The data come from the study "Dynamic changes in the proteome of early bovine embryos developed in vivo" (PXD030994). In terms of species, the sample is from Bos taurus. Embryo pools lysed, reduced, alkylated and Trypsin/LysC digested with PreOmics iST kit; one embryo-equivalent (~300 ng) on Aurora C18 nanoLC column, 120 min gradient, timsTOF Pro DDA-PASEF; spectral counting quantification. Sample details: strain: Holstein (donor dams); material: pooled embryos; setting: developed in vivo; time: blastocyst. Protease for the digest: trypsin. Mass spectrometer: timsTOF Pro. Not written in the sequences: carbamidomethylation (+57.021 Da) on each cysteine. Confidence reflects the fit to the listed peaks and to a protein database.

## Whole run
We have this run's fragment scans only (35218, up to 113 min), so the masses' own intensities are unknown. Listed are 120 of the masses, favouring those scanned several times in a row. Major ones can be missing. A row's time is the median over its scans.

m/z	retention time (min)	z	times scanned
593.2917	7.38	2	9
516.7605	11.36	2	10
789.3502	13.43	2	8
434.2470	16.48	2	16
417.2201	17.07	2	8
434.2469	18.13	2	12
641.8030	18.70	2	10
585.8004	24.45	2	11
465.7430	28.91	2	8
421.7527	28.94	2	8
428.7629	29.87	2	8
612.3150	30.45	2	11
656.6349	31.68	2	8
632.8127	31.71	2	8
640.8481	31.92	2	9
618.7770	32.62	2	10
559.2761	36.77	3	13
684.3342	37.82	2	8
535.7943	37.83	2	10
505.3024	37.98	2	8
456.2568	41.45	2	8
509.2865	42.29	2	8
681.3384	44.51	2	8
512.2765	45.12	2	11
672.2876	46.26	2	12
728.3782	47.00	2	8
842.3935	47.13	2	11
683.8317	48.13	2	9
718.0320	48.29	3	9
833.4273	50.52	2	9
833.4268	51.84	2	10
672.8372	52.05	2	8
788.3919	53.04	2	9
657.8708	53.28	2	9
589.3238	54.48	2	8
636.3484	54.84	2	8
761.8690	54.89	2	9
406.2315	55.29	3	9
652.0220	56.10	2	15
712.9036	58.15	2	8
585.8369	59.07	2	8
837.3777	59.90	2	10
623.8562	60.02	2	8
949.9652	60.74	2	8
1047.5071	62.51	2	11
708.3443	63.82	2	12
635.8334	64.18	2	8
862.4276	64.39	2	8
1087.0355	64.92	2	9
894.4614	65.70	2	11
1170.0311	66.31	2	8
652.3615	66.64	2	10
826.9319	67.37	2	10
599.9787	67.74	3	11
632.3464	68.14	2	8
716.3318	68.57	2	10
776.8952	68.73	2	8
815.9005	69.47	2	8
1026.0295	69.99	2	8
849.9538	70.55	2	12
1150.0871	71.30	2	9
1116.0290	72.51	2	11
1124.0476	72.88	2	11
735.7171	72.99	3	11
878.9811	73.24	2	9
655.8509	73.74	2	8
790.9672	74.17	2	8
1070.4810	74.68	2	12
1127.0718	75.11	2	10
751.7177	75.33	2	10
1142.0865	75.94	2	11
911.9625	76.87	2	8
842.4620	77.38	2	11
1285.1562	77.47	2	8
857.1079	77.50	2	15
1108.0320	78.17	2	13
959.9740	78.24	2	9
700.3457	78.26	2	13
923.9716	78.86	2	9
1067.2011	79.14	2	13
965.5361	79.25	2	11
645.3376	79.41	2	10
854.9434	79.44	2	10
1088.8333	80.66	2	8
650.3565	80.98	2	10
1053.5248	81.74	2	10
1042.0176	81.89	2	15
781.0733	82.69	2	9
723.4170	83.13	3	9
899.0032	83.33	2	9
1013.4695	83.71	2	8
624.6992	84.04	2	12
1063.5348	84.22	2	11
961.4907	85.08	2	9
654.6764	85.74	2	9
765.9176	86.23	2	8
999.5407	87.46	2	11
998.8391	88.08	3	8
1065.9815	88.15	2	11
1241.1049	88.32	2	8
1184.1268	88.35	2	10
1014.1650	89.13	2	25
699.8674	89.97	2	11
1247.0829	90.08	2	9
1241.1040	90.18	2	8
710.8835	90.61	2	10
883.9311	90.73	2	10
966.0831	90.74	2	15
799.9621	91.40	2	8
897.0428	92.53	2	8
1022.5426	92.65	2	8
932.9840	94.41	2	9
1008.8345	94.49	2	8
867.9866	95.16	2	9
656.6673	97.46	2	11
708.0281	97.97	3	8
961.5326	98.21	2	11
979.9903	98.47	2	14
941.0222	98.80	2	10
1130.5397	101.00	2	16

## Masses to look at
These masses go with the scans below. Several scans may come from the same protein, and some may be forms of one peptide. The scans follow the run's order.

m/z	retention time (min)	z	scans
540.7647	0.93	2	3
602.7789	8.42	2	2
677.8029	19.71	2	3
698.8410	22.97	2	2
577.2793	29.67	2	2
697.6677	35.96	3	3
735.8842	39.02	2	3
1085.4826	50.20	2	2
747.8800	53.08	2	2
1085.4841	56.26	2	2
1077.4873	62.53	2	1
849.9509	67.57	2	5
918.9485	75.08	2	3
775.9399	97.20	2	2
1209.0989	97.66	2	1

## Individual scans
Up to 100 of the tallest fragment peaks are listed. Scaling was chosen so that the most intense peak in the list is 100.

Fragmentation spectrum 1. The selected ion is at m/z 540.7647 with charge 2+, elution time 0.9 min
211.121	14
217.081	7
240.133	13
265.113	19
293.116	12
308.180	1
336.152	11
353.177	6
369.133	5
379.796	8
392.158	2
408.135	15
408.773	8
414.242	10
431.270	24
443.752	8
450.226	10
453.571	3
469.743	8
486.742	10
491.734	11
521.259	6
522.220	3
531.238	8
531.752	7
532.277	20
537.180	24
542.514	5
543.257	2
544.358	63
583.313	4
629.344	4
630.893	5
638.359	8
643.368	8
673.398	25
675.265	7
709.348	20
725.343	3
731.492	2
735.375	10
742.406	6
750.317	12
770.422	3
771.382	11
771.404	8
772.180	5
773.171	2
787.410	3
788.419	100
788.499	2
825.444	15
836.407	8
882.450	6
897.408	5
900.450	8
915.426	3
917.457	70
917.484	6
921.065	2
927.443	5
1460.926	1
Interpretation: YEDEIQKR
Assignment confidence: almost certain, 99%
From: Keratin, type II cytoskeletal 8 (KRT8, P05786) (or a close relative)
Ions assigned: 265.113 a2+, 293.116 b2+, 408.135 b3+, 414.242 y3-NH3+, 431.270 y3+, 450.226 y7-H2O++, 531.752 parent-H2O++, 537.180 b4+, 544.358 y4+, 673.398 y5+, 770.422 y6-H2O+, 771.404 y6-NH3+, 788.419 y6+, 900.450 y7-NH3+, 917.457 y7+

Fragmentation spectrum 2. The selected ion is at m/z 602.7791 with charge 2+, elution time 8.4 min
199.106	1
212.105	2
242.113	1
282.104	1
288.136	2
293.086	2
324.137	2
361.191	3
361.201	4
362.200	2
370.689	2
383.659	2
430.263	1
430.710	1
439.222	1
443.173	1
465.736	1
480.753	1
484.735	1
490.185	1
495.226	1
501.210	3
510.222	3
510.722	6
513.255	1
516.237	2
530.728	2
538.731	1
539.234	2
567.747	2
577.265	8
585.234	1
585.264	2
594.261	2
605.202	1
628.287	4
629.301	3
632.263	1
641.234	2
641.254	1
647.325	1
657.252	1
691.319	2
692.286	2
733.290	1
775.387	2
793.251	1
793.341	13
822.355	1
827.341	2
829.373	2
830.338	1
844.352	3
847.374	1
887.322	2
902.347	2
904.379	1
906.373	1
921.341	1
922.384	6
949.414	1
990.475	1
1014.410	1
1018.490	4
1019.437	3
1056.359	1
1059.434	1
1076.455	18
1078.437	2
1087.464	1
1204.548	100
Interpretation: KGPETDSEWR
Assignment confidence: almost certain, 99%
From: Eukaryotic translation initiation factor 3 subunit A (EIF3A, A0AAA9S6A7)
Ions assigned: 361.201 y2+, 443.173 int(PETD), 501.210 y8-H2O++, 510.222 y8++, 513.255 b5+, 538.731 y9++, 539.234 y9++ isotope, 577.265 y4+, 594.261 parent-NH3++, 628.287 b6+, 692.286 y5+, 793.341 y6+, 827.341 b8-NH3+, 844.352 b8+, 904.379 y7-H2O+, 922.384 y7+, 1019.437 y8+, 1059.434 y9-NH3+, 1076.455 y9+, 1204.548 parent+

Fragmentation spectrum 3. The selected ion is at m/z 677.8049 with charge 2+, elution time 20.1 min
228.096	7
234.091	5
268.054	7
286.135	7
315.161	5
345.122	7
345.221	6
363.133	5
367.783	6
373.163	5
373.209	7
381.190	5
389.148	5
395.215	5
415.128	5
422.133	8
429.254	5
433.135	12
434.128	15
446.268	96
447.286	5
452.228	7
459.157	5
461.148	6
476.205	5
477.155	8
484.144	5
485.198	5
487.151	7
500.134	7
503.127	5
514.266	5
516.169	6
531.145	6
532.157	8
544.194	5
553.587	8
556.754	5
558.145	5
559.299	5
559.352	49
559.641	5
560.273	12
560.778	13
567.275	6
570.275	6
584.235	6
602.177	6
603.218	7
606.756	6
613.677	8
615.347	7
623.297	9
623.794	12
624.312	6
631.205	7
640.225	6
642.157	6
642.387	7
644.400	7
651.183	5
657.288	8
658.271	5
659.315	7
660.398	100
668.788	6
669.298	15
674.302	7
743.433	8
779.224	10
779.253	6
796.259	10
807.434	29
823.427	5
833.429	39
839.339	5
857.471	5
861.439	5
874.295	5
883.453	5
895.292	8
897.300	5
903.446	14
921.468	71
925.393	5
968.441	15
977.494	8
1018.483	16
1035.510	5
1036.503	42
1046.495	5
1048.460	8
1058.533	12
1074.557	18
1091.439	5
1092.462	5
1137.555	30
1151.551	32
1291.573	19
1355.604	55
Interpretation: GCTDNM[Oxidation]TLTVAR
Assignment confidence: almost certain, 99%
From: PDZ and LIM domain protein 1 (PDLIM1, Q5E9E1)
Ions assigned: 345.122 int(NM[Oxidation]T-H2O), 345.221 y3+, 363.133 int(NM[Oxidation]T), 395.215 y7-H2O++, 434.128 b4+, 446.268 y4+, 531.145 b5-NH3+, 559.352 y5+, 560.273 y10-H2O++, 560.778 y10-H2O++ isotope, 631.205 b6-CH4SO+, 642.387 y6-H2O+, 660.398 y6+, 668.788 parent-H2O++, 669.298 parent-NH3++, 743.433 y7-CH4SO+, 779.224 b7-NH3+, 796.259 b7+, 807.434 y7+, 921.468 y8+, 1018.483 y9-H2O+, 1036.503 y9+, 1091.439 b10-H2O+, 1137.555 y10+

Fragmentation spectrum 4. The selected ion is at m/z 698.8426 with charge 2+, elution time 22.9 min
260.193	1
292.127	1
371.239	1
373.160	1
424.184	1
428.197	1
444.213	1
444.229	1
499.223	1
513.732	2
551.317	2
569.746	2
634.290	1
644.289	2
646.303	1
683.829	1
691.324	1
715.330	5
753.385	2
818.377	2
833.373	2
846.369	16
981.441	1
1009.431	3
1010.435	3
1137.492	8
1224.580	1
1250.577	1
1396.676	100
Interpretation: SRAEAEAMYQIK
Assignment confidence: almost certain, 99%
From: Keratin, type II cytoskeletal 8 (KRT8, P05786) (or a close relative)
Ions assigned: 260.193 y2+, 444.213 b4+, 551.317 y4+, 644.289 b6+, 715.330 b7+, 753.385 y6+, 818.377 a8+, 846.369 b8+, 981.441 a9+, 1009.431 b9+, 1010.435 b9+ isotope, 1137.492 b10+, 1250.577 b11+, 1396.676 parent+

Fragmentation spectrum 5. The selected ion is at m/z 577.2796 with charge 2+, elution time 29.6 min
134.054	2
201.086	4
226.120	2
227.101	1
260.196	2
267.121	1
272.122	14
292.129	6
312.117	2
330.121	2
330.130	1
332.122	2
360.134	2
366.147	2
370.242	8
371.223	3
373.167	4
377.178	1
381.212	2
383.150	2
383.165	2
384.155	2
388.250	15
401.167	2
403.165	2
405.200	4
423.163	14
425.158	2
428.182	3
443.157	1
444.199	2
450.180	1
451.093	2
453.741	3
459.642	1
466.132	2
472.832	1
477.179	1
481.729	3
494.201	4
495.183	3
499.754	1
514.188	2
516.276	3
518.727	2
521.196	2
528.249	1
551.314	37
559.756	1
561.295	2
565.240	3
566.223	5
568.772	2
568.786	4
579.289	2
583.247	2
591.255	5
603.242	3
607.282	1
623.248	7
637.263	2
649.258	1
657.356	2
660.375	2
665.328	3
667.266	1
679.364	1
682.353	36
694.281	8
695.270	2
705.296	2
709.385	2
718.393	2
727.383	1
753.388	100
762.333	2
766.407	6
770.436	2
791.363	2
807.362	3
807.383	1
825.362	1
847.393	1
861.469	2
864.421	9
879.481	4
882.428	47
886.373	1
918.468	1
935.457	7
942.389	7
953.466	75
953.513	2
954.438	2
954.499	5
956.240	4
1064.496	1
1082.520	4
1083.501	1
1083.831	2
Against scan 4, the neutral mass is about 243.13 Da lighter. Recurring here: that scan's y2+, y4+ and y6+. Moved by the same mass: that scan's b4+ to 201.086 (b2+ here), b6+ to 401.167 (b4+ here), b8+ to 603.242 (b6+ here).
Interpretation: AEAEAMYQIK
Assignment confidence: almost certain, 99%
From: Keratin, type II cytoskeletal 8 (KRT8, P05786) (or a close relative)
Ions assigned: 201.086 b2+, 260.196 y2+, 272.122 b3+, 292.129 int(YQ), 366.147 int(AMY), 370.242 y3-H2O+, 371.223 y3-NH3+, 373.167 a4+, 383.150 b4-H2O+, 388.250 y3+, 401.167 b4+, 423.163 int(MYQ), 494.201 int(AMYQ), 495.183 int(EAMY), 551.314 y4+, 568.772 parent-NH3++, 603.242 b6+, 665.328 y5-NH3+, 682.353 y5+, 753.388 y6+, 864.421 y7-H2O+, 882.428 y7+, 935.457 y8-H2O+, 953.466 y8+, 1064.496 y9-H2O+, 1082.520 y9+

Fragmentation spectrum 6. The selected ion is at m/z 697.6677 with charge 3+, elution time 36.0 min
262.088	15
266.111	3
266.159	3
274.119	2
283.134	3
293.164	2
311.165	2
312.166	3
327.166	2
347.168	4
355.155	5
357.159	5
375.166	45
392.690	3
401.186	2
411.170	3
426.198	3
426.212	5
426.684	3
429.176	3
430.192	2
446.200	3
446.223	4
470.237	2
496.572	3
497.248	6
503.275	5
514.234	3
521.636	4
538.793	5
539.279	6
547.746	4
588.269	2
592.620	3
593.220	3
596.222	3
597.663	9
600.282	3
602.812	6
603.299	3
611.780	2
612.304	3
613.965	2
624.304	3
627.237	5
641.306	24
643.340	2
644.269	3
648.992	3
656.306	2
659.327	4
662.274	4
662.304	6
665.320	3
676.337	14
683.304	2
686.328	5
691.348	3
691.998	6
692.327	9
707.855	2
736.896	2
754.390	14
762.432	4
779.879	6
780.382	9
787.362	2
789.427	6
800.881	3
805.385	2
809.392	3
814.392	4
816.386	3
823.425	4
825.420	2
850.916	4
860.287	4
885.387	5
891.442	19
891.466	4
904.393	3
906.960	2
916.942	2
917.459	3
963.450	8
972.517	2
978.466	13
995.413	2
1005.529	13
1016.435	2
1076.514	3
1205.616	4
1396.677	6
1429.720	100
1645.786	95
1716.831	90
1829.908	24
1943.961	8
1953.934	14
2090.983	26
Interpretation: M[Oxidation]NLASEPQEALHIGSAHNR
Assignment confidence: almost certain, 99%
From: PDZ and LIM domain protein 1 (PDLIM1, Q5E9E1)
Ions assigned: 262.088 b2+, 347.168 a3+, 357.159 b3-H2O+, 375.166 b3+, 426.198 int(PQEA), 426.212 y3+, 429.176 b4-NH3+, 446.200 b4+, 446.223 y8++, 497.248 y4+, 539.279 int(PQEAL), 602.812 y11++, 641.306 y6+, 644.269 b6-H2O+, 662.274 b6+, 676.337 parent-CH4SO+++, 691.998 parent-NH3+++, 692.327 parent-NH3+++ isotope, 754.390 y7+, 779.879 y14++, 780.382 y14++ isotope, 814.392 y15-H2O++, 891.466 y8+, 906.960 y17-NH3++, 1016.435 b9+, 1429.720 y13+, 1645.786 y15+, 1716.831 y16+, 1829.908 y17+, 1943.961 y18+, 2090.983 parent+

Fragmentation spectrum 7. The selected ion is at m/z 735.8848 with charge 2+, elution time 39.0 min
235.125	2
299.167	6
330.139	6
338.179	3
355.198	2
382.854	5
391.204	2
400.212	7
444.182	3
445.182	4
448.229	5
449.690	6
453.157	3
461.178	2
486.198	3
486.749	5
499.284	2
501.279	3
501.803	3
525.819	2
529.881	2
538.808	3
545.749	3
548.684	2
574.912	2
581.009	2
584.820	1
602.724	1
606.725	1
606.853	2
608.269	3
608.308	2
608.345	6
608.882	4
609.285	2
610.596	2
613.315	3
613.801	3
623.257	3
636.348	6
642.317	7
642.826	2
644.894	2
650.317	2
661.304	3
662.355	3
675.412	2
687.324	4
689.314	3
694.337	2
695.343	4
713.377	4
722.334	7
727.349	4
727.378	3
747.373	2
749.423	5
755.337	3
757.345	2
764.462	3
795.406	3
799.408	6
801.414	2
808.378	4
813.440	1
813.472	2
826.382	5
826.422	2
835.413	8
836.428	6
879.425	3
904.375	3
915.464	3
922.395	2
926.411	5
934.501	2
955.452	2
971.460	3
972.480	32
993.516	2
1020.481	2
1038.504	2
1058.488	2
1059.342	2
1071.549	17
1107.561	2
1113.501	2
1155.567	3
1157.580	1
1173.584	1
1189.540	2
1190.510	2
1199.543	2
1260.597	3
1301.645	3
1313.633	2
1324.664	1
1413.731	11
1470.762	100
Interpretation: GLQTVHINENFAK
Assignment confidence: almost certain, 99%
From: SNW domain-containing protein 1 (SNW1, Q1JQE0)
Ions assigned: 299.167 b3+, 338.179 int(TVH), 400.212 b4+, 486.749 y8++, 499.284 b5+, 608.308 y5+, 608.345 a6+, 636.348 b6+, 642.317 y11-NH3++, 722.334 y6+, 727.378 parent-NH3++, 749.423 b7+, 835.413 y7+, 955.452 y8-NH3+, 972.480 y8+, 1071.549 y9+, 1155.567 y10-NH3+, 1324.664 b12+, 1413.731 y12+, 1470.762 parent+

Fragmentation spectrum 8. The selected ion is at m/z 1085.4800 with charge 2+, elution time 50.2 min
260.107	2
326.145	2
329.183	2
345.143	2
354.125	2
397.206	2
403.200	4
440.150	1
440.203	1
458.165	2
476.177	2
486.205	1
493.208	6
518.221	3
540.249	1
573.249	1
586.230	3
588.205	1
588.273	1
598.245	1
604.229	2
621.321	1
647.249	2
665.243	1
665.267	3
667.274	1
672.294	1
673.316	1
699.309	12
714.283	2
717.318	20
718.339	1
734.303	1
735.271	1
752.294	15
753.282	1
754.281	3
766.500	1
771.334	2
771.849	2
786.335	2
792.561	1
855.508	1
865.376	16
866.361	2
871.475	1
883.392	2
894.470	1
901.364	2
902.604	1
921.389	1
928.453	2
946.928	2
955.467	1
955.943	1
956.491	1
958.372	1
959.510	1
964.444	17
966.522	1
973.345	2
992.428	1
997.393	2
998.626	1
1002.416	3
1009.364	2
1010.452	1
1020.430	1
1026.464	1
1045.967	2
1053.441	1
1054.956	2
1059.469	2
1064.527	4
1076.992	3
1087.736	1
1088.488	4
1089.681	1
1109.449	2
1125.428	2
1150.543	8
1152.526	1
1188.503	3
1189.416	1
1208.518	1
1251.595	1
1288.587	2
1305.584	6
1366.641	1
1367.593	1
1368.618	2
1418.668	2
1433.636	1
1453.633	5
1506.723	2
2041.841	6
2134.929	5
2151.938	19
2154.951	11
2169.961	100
Interpretation: EMQSQISDTSVVLSM[Oxidation]DNNR
Assignment confidence: almost certain, 99%
From: a variant or close relative of Keratin, type II cytoskeletal 8 (KRT8, P05786)
Ions assigned: 403.200 y3+, 458.165 b4-H2O+, 476.177 b4+, 518.221 y4+, 586.230 b5-H2O+, 604.229 b5+, 647.249 y5-H2O+, 665.267 y5+, 699.309 b6-H2O+, 717.318 b6+, 718.339 y13-H2O++, 735.271 y6-NH3+, 752.294 y6+, 786.335 b7-H2O+, 865.376 y7+, 901.364 b8-H2O+, 946.928 y17-NH3++, 964.444 y8+, 992.428 a9+, 1002.416 b9-H2O+, 1020.430 b9+, 1076.992 parent-NH3++, 1150.543 y10+, 1188.503 b11-H2O+, 1251.595 y11+, 1288.587 b12-NH3+, 1305.584 b12+, 1366.641 y12+, 1418.668 b13+, 1453.633 y13+, 2169.961 parent+

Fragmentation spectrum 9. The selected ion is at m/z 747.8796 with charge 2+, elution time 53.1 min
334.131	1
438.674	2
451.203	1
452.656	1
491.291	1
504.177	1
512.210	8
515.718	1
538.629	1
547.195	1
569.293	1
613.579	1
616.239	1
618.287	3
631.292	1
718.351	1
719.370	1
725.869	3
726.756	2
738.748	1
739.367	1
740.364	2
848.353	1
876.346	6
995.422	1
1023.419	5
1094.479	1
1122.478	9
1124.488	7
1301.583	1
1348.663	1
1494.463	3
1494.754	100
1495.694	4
Interpretation: RTDMENEFVIIK
Assignment confidence: highly likely, 90%
From: Keratin, type II cytoskeletal 8 (KRT8, P05786) (or a close relative)
Ions assigned: 438.674 b7++, 512.210 b8++, 616.239 b5-NH3+, 618.287 b10++, 739.367 parent-NH3++, 848.353 a7+, 876.346 b7+, 995.422 a8+, 1023.419 b8+, 1122.478 b9+, 1348.663 b11+, 1494.754 parent+

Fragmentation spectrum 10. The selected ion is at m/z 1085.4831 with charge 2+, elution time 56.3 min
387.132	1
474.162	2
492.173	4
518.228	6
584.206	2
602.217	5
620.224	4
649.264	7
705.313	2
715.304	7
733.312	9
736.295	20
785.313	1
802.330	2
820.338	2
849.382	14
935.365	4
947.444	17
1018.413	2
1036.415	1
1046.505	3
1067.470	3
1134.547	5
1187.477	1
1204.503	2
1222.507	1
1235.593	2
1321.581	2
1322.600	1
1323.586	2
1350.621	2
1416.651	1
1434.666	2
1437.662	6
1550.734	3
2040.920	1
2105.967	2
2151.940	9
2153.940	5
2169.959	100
Interpretation: EM[Oxidation]QSQISDTSVVLSMDNNR
Assignment confidence: almost certain, 99%
From: a variant or close relative of Keratin, type II cytoskeletal 8 (KRT8, P05786)
Ions assigned: 387.132 b3-H2O+, 474.162 b4-H2O+, 492.173 b4+, 518.228 y4+, 602.217 b5-H2O+, 620.224 b5+, 649.264 y5+, 705.313 a6+, 715.304 b6-H2O+, 733.312 b6+, 736.295 y6+, 802.330 b7-H2O+, 820.338 b7+, 849.382 y7+, 935.365 b8+, 947.444 y17++, 1018.413 b9-H2O+, 1036.415 b9+, 1134.547 y10+, 1204.503 b11-H2O+, 1222.507 b11+, 1235.593 y11+, 1321.581 b12+, 1350.621 y12+, 1416.651 b13-H2O+, 1434.666 b13+, 1437.662 y13+, 1550.734 y14+, 2040.920 y18+, 2169.959 parent+

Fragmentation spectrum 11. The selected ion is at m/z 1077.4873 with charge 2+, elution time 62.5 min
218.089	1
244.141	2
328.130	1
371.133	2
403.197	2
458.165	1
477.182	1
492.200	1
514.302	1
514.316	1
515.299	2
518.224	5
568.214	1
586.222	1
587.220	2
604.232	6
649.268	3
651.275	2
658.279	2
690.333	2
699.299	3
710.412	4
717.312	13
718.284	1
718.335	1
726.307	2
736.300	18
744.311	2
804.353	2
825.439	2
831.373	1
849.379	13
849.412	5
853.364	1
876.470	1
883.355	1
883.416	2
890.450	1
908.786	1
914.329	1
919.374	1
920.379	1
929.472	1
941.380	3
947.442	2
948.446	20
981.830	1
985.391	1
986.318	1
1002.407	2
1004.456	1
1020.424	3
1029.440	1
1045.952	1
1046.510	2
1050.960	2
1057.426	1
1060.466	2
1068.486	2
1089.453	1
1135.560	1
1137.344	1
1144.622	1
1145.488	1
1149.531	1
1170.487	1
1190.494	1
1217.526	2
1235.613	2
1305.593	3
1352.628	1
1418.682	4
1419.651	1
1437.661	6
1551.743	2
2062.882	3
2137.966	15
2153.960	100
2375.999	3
Relative to scan 8, the neutral mass is about 15.99 Da lighter. Recurring here: that scan's b5+, b6+, b9+, b12+, b13+, y3+ and y4+. Shifted by that mass: scan 8's y5+ to 649.268, y6+ to 736.300, y7+ to 849.379, y8+ to 948.446, y11+ to 1235.613.
Interpretation: EMQSQISDTSVVLSMDNNR
Assignment confidence: almost certain, 99%
From: a variant or close relative of Keratin, type II cytoskeletal 8 (KRT8, P05786)
Ions assigned: 371.133 b3-H2O+, 403.197 y3+, 458.165 b4-H2O+, 518.224 y4+, 586.222 b5-H2O+, 587.220 b5-NH3+, 604.232 b5+, 649.268 y5+, 699.299 b6-H2O+, 717.312 b6+, 718.284 y6-H2O+, 736.300 y6+, 804.353 b7+, 831.373 y7-H2O+, 849.379 y7+, 883.416 y16++, 919.374 b8+, 920.379 b8+ isotope, 947.442 y17++, 948.446 y8+, 1002.407 b9-H2O+, 1004.456 y18-NH3++, 1020.424 b9+, 1068.486 parent-H2O++, 1089.453 b10-H2O+, 1235.613 y11+, 1305.593 b12+, 1418.682 b13+, 1419.651 y13-H2O+, 1437.661 y13+, 2153.960 parent+

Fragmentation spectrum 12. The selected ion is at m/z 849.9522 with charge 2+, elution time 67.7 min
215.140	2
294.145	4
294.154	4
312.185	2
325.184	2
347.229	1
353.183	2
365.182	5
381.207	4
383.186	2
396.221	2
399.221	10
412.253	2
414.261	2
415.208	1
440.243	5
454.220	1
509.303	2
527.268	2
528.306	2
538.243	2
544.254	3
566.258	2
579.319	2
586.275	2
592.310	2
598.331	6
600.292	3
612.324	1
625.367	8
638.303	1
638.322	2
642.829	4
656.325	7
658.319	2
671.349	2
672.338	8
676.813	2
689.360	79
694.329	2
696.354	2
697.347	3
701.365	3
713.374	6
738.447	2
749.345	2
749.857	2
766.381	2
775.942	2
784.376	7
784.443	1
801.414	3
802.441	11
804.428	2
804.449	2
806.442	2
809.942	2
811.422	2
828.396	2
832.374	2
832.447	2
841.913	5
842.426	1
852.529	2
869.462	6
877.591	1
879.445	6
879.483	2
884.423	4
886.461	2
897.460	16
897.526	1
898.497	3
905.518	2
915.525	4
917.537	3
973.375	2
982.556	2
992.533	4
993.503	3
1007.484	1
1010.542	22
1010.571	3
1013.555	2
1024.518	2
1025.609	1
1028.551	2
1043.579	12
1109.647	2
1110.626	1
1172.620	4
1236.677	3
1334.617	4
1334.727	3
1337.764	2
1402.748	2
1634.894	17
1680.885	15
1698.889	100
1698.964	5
Interpretation: SPLTQEQLIPNLAM[Oxidation]K
Assignment confidence: almost certain, 99%
From: E3 ubiquitin-protein ligase CHIP (STUB1, E1B7G3)
Ions assigned: 294.145 y2+, 325.184 int(IPN), 365.182 y3+, 381.207 b4-H2O+, 396.221 int(PNLA), 399.221 b4+, 440.243 int(PLTQ), 528.306 y5-CH4SO+, 592.310 y5+, 638.303 b6-H2O+, 656.325 b6+, 672.338 y6-NH3+, 689.360 y6+, 697.347 int(PLTQEQ), 701.365 y12++, 738.447 y7-CH4SO+, 784.376 b7+, 802.441 y7+, 806.442 y14++, 869.462 a8+, 879.445 b8-H2O+, 897.460 b8+, 898.497 y8-NH3+, 915.525 y8+, 992.533 b9-H2O+, 993.503 b9-NH3+, 1010.542 b9+, 1043.579 y9+, 1172.620 y10+, 1236.677 y11-CH4SO+, 1334.727 b12+, 1698.889 parent+

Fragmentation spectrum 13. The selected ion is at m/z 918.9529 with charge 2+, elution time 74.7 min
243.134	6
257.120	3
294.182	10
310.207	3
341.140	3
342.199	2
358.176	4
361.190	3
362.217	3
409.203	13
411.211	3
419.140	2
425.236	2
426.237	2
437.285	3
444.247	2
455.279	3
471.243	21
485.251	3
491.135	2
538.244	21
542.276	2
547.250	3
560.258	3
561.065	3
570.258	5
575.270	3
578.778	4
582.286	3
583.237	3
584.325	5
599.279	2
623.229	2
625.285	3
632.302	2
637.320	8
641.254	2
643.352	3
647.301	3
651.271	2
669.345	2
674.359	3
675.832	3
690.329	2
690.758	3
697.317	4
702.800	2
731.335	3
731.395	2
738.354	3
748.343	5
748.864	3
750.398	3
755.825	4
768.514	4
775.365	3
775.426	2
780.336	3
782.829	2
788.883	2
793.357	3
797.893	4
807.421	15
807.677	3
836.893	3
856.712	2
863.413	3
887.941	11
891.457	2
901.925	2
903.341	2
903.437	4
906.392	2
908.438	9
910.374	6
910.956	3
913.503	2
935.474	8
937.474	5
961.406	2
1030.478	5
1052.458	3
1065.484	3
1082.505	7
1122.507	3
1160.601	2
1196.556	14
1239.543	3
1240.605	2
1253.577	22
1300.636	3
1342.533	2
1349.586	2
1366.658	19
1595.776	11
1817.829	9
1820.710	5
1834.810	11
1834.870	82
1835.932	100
Interpretation: LEVELGNM[Oxidation]QGLVEDFK
Assignment confidence: almost certain, 99%
From: Keratin, type II cytoskeletal 8 (KRT8, P05786) (or a close relative)
Ions assigned: 243.134 b2+, 294.182 y2+, 342.199 b3+, 409.203 y3+, 471.243 b4+, 538.244 y4+, 584.325 b5+, 637.320 y5+, 738.354 b7-NH3+, 748.343 y13++, 750.398 y6+, 788.883 y14-H2O++, 797.893 y14++, 807.421 y7+, 935.474 y8+, 1030.478 b9+, 1065.484 y9-NH3+, 1082.505 y9+, 1196.556 y10+, 1253.577 y11+, 1366.658 y12+

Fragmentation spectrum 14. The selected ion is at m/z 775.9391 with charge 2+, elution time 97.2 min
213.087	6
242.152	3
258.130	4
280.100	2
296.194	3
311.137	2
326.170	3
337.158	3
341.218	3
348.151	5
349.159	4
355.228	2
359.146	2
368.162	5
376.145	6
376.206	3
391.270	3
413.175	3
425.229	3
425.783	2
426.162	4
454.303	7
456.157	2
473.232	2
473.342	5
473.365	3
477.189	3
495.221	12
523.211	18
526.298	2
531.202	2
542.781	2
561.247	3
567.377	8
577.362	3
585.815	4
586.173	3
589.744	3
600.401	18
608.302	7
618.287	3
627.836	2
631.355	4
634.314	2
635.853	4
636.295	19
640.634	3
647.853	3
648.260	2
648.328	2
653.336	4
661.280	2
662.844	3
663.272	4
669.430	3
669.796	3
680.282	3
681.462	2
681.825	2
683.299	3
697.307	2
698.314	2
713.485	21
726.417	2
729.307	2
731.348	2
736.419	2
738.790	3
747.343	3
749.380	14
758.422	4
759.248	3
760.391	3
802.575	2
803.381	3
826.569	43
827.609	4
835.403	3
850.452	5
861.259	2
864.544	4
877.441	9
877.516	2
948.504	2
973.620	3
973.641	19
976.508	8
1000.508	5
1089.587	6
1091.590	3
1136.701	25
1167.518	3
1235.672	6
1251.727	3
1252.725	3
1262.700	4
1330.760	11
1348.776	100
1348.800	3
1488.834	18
Interpretation: TTPDYFLLQVLLK
Assignment confidence: almost certain, 99%
From: SUMO-activating enzyme subunit 1 (SAE1, A2VE14)
Ions assigned: 341.218 int(LQV), 376.145 int(PDY), 426.162 int(DYF), 523.211 int(PDYF), 600.401 y5+, 636.295 int(PDYFL), 713.485 y6+, 749.380 int(PDYFLL), 826.569 y7+, 973.641 y8+, 1136.701 y9+, 1251.727 y10+, 1252.725 y10+ isotope, 1330.760 y11-H2O+, 1348.776 y11+

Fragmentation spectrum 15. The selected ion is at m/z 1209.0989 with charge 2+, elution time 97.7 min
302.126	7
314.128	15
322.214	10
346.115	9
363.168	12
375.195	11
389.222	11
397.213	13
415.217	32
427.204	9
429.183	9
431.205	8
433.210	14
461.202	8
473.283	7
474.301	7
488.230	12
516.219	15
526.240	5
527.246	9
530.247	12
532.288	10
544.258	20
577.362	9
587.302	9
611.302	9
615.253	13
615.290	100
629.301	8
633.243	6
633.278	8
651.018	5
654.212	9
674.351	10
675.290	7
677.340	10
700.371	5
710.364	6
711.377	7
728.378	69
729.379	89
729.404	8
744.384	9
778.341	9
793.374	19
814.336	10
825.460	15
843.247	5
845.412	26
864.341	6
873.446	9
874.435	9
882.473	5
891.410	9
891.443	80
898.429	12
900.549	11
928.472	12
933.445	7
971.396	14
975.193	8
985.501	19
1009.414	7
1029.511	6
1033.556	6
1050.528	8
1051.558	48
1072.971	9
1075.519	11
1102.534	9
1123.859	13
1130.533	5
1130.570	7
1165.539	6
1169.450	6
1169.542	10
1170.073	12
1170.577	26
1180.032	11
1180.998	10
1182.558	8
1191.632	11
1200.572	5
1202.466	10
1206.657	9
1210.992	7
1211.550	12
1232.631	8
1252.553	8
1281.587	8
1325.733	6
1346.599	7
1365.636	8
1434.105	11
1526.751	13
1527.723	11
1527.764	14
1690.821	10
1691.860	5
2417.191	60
Interpretation: DVVTEAIYPEAVTM[Oxidation]FSVNLFR
Assignment confidence: highly likely, 90%
From: PPP2R5D protein (PPP2R5D, Q08D98)
Ions assigned: 397.213 b4-H2O+, 415.217 b4+, 461.202 int(YPEA), 526.240 b5-H2O+, 532.288 y4-NH3+, 544.258 b5+, 587.302 a6+, 615.290 b6+, 710.364 b7-H2O+, 728.378 b7+, 845.412 y14++, 873.446 b8-H2O+, 882.473 y7+, 891.443 b8+, 928.472 y16-H2O++, 1029.511 y8+, 1130.570 y9+, 1170.577 b11-H2O+, 1200.572 parent-NH3++, 1526.751 y13+, 1527.764 y13+ isotope, 2417.191 parent+

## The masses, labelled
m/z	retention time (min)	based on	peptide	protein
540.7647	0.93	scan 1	YEDEIQKR	KRT8 (or a close relative)
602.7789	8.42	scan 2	KGPETDSEWR	EIF3A
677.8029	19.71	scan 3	GCTDNM[Oxidation]TLTVAR	PDLIM1
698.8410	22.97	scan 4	SRAEAEAMYQIK	KRT8 (or a close relative)
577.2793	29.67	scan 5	AEAEAMYQIK	KRT8 (or a close relative)
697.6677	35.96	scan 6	M[Oxidation]NLASEPQEALHIGSAHNR	PDLIM1
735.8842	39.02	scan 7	GLQTVHINENFAK	SNW1
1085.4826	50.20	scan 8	EMQSQISDTSVVLSM[Oxidation]DNNR	a variant or close relative of KRT8
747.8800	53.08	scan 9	RTDMENEFVIIK	KRT8 (or a close relative)
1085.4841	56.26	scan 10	EM[Oxidation]QSQISDTSVVLSMDNNR	a variant or close relative of KRT8
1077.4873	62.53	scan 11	EMQSQISDTSVVLSMDNNR	a variant or close relative of KRT8
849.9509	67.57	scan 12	SPLTQEQLIPNLAM[Oxidation]K	STUB1
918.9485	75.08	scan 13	LEVELGNM[Oxidation]QGLVEDFK	KRT8 (or a close relative)
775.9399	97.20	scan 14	TTPDYFLLQVLLK	SAE1
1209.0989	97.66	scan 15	DVVTEAIYPEAVTM[Oxidation]FSVNLFR	PPP2R5D

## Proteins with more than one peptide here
- Scans 1, 4, 5, 8, 9, 10, 11 and 13: 6 peptides of Keratin, type II cytoskeletal 8 (KRT8, P05786) or of its close relatives.
- Scans 3 and 6: 2 peptides of PDZ and LIM domain protein 1 (PDLIM1, Q5E9E1). These scans cover residues 72-83 and 104-122 of its 328 residues.